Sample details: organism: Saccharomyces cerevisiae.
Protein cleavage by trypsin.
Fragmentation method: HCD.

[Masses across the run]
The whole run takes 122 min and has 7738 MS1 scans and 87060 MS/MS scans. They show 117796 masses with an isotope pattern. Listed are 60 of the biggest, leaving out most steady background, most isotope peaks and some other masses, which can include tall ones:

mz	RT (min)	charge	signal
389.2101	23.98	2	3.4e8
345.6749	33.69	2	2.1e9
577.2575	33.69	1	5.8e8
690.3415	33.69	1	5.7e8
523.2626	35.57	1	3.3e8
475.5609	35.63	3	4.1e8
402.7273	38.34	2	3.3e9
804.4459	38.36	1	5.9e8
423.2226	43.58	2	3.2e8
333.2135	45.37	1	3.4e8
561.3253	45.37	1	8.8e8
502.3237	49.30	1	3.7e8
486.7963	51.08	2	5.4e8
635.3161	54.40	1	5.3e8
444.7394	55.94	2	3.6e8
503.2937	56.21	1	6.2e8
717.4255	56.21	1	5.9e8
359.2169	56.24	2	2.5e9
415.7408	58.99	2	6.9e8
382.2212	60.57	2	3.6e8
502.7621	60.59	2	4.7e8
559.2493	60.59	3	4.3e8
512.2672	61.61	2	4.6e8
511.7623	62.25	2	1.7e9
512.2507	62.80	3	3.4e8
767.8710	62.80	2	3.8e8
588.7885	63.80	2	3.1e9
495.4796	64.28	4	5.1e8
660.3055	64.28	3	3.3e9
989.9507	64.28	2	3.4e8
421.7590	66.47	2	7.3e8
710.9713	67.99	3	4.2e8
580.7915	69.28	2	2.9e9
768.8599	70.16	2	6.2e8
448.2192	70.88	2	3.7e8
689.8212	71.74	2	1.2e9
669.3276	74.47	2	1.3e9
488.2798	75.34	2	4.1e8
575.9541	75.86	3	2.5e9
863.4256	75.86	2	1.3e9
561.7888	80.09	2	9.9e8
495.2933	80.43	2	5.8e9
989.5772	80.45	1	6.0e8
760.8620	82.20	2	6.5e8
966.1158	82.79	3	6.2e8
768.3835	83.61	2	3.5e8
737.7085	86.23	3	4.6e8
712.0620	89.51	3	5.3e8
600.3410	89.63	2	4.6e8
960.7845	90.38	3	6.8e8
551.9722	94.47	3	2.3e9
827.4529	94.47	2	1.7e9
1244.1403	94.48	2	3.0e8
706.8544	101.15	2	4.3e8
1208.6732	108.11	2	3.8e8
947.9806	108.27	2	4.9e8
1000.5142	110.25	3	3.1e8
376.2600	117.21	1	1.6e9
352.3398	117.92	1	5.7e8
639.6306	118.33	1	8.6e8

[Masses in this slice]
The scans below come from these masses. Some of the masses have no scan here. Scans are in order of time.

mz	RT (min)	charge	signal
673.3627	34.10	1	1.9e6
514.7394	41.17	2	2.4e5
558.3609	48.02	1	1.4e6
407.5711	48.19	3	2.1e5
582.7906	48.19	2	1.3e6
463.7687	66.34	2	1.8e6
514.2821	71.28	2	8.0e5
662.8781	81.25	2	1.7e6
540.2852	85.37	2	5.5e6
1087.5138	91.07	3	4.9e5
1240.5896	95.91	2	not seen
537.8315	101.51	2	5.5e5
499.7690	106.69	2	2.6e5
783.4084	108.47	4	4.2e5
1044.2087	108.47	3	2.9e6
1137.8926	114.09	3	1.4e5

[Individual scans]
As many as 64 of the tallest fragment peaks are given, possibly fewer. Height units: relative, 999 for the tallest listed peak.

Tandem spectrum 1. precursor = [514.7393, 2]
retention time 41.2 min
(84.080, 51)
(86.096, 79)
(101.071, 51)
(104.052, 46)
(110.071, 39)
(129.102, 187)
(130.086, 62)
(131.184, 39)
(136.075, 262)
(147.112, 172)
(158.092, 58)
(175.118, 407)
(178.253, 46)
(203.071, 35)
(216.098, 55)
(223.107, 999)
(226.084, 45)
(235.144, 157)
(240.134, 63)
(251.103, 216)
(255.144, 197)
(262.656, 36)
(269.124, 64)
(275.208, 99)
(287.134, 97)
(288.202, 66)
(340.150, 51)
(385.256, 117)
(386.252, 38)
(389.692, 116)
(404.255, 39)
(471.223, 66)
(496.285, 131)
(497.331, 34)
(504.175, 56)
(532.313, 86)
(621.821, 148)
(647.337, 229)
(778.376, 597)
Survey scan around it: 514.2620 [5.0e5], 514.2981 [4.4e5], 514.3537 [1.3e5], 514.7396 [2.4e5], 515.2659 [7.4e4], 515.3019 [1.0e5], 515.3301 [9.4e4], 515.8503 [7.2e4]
Peak assignments:
147.112: y1
275.208: y2
532.313: y4
647.337: y5
778.376: y6
389.692: y6++
471.223: y7++
251.103: b2
129.102: y1-H2O
130.086: y1-NH3
223.107: a2
504.175: int(MDQE)
84.080: imm. K-NH3
101.071: imm. Q
104.052: imm. M
136.075: imm. Y
Matches:
1. SYMDQEKK - 99%

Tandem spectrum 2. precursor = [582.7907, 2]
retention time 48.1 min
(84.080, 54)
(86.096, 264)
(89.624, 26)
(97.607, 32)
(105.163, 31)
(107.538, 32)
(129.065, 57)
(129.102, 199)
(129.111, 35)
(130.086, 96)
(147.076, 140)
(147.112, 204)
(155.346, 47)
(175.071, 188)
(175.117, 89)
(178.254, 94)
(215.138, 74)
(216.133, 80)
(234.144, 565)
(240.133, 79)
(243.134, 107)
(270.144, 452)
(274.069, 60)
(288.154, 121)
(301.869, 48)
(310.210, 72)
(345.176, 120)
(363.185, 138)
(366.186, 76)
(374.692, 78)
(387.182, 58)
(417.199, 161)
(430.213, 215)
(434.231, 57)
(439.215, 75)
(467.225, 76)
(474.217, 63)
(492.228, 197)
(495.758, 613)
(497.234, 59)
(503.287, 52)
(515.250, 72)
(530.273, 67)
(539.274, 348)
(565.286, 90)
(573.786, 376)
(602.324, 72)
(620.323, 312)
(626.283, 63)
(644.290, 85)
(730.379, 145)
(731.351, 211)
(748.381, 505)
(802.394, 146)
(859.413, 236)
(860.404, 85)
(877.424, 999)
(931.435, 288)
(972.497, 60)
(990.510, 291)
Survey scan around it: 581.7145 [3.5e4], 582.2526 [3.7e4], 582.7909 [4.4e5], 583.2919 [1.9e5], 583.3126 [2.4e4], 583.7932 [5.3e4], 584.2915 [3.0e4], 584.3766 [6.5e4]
Peak assignments:
147.112: y1
234.144: y2
363.185: y3
492.228: y4
620.323: y5
748.381: y6
374.692: y6++
877.424: y7
439.215: y7++
990.510: y8
495.758: y8++
539.274: y9++
175.071: b2
288.154: b3
417.199: b4
802.394: b7
931.435: b8
129.102: y1-H2O
130.086: y1-NH3
216.133: y2-H2O
345.176: y3-H2O
474.217: y4-H2O
731.351: y6-NH3
859.413: y7-H2O
860.404: y7-NH3
430.213: y7-H2O++
972.497: y8-H2O
530.273: y9-H2O++
270.144: b3-H2O
147.076: a2
573.786: p-H2O++
215.138: int(IE-CO)
243.134: int(IE)
84.080: imm. K-NH3
86.096: imm. L/I
Matches:
1. SSIEQKEESK - 99%

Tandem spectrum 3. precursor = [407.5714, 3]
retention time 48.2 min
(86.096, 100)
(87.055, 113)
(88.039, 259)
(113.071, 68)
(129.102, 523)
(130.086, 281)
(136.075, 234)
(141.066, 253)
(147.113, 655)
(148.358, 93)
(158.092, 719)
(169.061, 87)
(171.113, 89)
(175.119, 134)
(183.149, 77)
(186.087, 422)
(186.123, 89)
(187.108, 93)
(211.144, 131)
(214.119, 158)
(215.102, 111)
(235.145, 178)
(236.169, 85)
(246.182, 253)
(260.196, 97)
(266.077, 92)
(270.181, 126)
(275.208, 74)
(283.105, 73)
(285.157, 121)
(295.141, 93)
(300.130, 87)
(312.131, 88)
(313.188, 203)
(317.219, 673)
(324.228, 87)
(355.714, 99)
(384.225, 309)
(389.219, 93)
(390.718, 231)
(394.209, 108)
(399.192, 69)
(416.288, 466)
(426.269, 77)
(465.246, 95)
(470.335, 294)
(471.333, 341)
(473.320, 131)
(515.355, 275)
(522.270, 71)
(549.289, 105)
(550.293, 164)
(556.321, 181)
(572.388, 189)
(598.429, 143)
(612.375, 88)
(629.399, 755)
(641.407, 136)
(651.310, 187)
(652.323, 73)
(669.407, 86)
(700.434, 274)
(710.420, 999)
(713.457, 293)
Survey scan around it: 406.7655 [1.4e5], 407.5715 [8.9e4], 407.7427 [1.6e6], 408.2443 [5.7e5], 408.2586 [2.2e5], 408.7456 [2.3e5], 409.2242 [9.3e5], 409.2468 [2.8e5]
Peak assignments:
147.113: y1
275.208: y2
471.333: y4
236.169: y4++
312.131: b3
522.270: b5
651.310: b6
129.102: y1-H2O
130.086: y1-NH3
86.096: imm. L/I
Matches:
1. SSHPIEVPVKK - 90%
Looks chimeric with: NANVVAVK (2+), giving b2 186.087, y2 246.182, b3 300.130, y3 317.219, y4 416.288, y5 515.355, y6 629.399, y7 700.434

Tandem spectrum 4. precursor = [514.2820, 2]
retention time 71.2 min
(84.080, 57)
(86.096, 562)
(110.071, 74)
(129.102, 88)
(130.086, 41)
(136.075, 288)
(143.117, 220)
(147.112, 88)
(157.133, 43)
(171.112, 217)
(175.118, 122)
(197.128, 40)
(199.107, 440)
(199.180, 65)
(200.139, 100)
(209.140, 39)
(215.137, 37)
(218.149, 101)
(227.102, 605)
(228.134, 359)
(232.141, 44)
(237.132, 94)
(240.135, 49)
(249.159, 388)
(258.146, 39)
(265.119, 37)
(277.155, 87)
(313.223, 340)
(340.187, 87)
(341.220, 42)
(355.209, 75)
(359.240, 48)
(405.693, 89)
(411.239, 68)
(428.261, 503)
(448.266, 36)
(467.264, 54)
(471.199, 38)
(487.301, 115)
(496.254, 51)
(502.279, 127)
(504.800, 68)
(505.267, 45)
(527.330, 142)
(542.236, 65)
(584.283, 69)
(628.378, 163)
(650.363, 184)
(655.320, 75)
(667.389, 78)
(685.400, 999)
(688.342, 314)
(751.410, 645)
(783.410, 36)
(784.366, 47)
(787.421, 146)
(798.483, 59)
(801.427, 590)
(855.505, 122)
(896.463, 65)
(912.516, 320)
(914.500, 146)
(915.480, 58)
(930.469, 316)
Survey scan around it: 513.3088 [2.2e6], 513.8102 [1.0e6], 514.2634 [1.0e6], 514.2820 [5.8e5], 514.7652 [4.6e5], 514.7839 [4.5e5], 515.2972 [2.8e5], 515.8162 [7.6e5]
Peak assignments:
175.118: y1
359.240: y3
487.301: y4
650.363: y5
751.410: y6
277.155: b2
896.463: y7-H2O
249.159: a2
86.096: imm. L/I
136.075: imm. Y
Matches:
1. LYTYQIAR - 98%

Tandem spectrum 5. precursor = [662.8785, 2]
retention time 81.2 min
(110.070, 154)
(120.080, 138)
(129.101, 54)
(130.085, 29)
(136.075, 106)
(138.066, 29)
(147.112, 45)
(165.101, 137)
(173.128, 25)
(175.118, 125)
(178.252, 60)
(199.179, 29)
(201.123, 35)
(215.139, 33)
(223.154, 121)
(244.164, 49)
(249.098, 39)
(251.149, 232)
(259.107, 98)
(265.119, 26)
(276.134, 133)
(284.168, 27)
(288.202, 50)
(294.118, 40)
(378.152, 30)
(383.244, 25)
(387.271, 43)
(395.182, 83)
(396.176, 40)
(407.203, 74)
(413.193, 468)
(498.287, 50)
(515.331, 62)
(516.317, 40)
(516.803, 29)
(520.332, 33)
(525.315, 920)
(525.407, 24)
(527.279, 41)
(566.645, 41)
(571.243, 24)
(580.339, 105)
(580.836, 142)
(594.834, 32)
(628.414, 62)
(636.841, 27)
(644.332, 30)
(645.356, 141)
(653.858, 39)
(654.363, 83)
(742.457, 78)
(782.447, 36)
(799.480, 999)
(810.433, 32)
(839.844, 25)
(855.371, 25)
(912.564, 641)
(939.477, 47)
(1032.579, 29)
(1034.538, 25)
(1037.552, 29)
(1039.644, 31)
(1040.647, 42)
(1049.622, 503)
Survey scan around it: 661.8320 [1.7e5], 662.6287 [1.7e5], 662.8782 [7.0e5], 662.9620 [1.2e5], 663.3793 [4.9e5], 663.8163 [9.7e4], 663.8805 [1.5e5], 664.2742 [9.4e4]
Peak assignments:
175.118: y1
288.202: y2
387.271: y3
515.331: y4
628.414: y5
742.457: y6
799.480: y7
912.564: y8
1049.622: y9
525.315: y9++
276.134: b2
413.193: b3
810.433: b7
1037.552: b9
782.447: y7-NH3
516.803: y9-NH3++
580.836: y10-NH3++
259.107: b2-NH3
395.182: b3-H2O
654.363: p-NH3++
223.154: int(HL-CO)
251.149: int(HL)
110.070: imm. H
120.080: imm. F
Matches:
1. FQHLGNLQVLR - 99%

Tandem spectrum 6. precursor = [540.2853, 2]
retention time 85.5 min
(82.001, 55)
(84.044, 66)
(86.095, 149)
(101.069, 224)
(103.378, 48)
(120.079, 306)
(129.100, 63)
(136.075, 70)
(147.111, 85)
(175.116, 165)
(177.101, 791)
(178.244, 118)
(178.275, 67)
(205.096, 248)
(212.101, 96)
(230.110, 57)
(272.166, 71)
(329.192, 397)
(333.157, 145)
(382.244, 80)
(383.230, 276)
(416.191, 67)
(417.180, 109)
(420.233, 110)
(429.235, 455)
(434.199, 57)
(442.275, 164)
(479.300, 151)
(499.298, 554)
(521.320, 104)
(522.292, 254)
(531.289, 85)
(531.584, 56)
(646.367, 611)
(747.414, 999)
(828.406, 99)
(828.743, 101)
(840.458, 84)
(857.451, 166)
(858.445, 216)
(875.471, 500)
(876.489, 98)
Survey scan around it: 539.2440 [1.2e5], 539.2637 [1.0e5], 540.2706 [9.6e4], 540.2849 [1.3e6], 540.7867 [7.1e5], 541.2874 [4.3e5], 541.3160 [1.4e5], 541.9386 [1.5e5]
Peak assignments:
175.116: y1
329.192: y3
442.275: y4
499.298: y5
646.367: y6
747.414: y7
875.471: y8
205.096: b2
333.157: b3
434.199: b4
857.451: y8-H2O
858.445: y8-NH3
429.235: y8-H2O++
416.191: b4-H2O
417.180: b4-NH3
177.101: a2
212.101: int(QT-H2O)
230.110: int(QT)
84.044: imm. Q-NH3
86.095: imm. L/I
101.069: imm. Q
120.079: imm. F
Matches:
1. GFQTFGLGPR - 99%

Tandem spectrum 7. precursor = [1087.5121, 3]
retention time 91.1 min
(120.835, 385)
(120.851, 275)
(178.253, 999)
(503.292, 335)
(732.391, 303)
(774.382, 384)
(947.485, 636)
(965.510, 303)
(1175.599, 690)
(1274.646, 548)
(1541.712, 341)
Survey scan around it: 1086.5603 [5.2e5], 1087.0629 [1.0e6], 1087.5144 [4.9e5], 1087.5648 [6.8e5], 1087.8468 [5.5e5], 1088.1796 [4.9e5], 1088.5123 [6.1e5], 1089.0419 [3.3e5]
Peak assignments:
503.292: y4
732.391: y6
947.485: y8
1175.599: y10
1274.646: y11
Matches:
1. WSFNVQHISGNSN[+0.9840]GQDDVVDLNTTQSQIR - 40%
2. WSFNVQHISGN[+0.9840]SNGQDDVVDLNTTQSQIR - 5%
3. WSFN[+0.9840]VQHISGNSNGQDDVVDLNTTQSQIR - 5%

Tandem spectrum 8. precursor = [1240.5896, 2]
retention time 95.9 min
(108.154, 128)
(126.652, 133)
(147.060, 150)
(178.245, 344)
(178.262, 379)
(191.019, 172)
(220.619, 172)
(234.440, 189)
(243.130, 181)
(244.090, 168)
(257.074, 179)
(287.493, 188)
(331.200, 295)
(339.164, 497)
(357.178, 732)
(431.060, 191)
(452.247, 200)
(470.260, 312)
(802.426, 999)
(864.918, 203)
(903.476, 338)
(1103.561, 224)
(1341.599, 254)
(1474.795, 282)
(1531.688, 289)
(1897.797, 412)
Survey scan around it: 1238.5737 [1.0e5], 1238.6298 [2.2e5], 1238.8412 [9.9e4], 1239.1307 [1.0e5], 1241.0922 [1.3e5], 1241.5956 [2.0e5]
Peak assignments:
331.200: y3
802.426: y8
903.476: y9
1897.797: y18
243.130: b2
357.178: b3
470.260: b4
339.164: b3-H2O
452.247: b4-H2O
Matches:
1. ELNLIDFDDDTTANTPSVTSPSK - 90%

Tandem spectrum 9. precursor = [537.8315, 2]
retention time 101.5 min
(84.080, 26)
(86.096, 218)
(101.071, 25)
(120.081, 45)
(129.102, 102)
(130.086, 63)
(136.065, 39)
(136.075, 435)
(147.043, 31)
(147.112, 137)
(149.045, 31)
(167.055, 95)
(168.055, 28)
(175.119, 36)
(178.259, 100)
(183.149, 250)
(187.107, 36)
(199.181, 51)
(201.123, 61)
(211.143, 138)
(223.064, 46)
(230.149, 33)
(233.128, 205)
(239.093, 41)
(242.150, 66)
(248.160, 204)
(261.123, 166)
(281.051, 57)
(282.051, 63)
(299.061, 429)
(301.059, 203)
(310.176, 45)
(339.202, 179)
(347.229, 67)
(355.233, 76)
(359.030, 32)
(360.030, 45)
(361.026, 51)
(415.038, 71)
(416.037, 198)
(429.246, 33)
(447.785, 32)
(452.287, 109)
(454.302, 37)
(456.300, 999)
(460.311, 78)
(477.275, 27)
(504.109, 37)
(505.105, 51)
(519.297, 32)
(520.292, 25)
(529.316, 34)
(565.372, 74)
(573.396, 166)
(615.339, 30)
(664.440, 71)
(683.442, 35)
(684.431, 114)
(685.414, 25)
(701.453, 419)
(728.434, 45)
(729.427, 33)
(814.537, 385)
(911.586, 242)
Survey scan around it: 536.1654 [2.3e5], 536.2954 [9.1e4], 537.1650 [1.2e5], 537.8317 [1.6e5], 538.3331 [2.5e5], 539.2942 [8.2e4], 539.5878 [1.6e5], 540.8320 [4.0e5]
Peak assignments:
147.112: y1
248.160: y2
347.229: y3
460.311: y4
573.396: y5
701.453: y6
814.537: y7
911.586: y8
456.300: y8++
261.123: b2
728.434: b6
129.102: y1-H2O
130.086: y1-NH3
230.149: y2-H2O
683.442: y6-H2O
684.431: y6-NH3
447.785: y8-NH3++
233.128: a2
529.316: p-NH3++
183.149: int(PI-CO)
201.123: int(VT)
211.143: int(PI)
242.150: int(IQ)
339.202: int(PIQ)
355.233: int(IQL)
452.287: int(PIQL)
454.302: int(QLLV)
565.372: int(PIQLL)
664.440: int(PIQLLV)
84.080: imm. K-NH3
86.096: imm. L/I
101.071: imm. Q
136.075: imm. Y
Matches:
1. YPIQLLVTK - 99%

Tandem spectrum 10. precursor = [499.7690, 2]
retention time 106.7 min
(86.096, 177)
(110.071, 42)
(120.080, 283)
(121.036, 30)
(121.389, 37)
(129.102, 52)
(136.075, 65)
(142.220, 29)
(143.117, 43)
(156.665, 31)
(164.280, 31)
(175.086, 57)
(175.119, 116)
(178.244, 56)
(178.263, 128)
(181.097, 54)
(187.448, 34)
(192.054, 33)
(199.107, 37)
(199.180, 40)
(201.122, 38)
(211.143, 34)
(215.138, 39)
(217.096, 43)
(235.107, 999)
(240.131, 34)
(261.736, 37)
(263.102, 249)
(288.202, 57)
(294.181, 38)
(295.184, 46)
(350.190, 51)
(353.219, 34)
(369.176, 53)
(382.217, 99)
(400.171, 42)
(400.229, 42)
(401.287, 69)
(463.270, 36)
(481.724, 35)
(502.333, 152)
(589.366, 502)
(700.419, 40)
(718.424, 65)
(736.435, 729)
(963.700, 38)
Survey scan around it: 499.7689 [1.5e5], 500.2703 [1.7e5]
Peak assignments:
175.119: y1
288.202: y2
401.287: y3
502.333: y4
589.366: y5
295.184: y5++
736.435: y6
263.102: b2
718.424: y6-H2O
235.107: a2
215.138: int(TL)
86.096: imm. L/I
120.080: imm. F
Matches:
1. DFFSTLLR - 99%

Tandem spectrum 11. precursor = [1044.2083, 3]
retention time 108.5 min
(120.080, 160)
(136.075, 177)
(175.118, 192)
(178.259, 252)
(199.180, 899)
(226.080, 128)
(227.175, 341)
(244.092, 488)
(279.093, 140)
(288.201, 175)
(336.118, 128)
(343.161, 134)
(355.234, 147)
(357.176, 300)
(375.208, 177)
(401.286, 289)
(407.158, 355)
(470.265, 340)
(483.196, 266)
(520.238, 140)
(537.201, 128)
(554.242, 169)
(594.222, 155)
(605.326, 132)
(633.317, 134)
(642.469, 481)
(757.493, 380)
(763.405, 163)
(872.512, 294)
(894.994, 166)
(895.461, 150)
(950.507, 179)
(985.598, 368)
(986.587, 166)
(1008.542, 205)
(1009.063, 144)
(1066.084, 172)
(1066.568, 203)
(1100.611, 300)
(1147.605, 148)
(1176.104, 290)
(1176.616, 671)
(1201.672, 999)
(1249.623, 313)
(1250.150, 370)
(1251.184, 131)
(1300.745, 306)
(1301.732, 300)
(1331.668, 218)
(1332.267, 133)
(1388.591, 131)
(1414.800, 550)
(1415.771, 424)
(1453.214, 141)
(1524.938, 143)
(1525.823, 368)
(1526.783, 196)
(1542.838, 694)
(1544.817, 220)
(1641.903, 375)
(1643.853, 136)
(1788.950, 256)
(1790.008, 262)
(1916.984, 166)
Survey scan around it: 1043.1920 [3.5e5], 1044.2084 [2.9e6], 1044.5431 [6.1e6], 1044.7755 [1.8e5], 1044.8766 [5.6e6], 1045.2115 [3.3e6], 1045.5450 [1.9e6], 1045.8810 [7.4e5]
Peak assignments:
175.118: y1
288.201: y2
401.286: y3
642.469: y5
757.493: y6
872.512: y7
985.598: y8
1100.611: y9
1201.672: y10
1300.745: y11
1414.800: y12
1542.838: y13
1641.903: y14
1788.950: y15
894.994: y15++
1008.542: y17++
1066.084: y18++
1147.605: y19++
1176.104: y20++
227.175: b2
355.234: b3
470.265: b4
633.317: b5
1525.823: y13-NH3
763.405: y13-NH3++
950.507: y16-NH3++
199.180: a2
605.326: a5
244.092: int(QD)
336.118: int(GYD)
343.161: int(DVQ)
357.176: int(IQD)
407.158: int(QDY)
520.238: int(IQDY)
120.080: imm. F
136.075: imm. Y
1176.616: y20++ iso1
Matches:
1. IIQDYFGYDVQFVQNVTDIDDKIILR - 99%

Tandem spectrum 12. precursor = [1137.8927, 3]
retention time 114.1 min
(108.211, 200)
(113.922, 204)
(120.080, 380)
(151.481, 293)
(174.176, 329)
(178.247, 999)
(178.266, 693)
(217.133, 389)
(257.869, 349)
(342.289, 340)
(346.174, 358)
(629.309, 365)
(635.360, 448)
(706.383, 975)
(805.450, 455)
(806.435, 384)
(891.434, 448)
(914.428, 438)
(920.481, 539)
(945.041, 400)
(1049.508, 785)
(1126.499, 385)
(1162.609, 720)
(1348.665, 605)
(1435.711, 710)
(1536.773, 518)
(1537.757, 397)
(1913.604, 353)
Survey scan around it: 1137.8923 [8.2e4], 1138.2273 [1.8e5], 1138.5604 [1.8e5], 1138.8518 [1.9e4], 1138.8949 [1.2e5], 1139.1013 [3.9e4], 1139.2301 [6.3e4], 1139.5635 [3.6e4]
Peak assignments:
635.360: y5
706.383: y6
805.450: y7
920.481: y8
1049.508: y9
1162.609: y10
1348.665: y12
1435.711: y13
1536.773: y14
914.428: b9
1126.499: b11-H2O
346.174: int(PFT)
120.080: imm. F
Matches:
1. ADGESQNLVETLIFNPFTSGELEDVANNFIK - 90%

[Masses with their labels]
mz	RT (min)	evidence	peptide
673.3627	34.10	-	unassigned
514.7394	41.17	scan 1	SYMDQEKK
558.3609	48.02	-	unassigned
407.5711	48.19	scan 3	SSHPIEVPVKK
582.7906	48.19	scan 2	SSIEQKEESK
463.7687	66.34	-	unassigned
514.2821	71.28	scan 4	LYTYQIAR
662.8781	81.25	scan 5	FQHLGNLQVLR
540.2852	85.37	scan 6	GFQTFGLGPR
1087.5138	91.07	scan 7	WSFNVQHISGNSN[+0.9840]GQDDVVDLNTTQSQIR (only a guess)
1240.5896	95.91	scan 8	ELNLIDFDDDTTANTPSVTSPSK
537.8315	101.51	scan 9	YPIQLLVTK
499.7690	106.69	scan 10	DFFSTLLR
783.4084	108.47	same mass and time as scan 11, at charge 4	IIQDYFGYDVQFVQNVTDIDDKIILR
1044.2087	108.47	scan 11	IIQDYFGYDVQFVQNVTDIDDKIILR
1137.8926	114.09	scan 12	ADGESQNLVETLIFNPFTSGELEDVANNFIK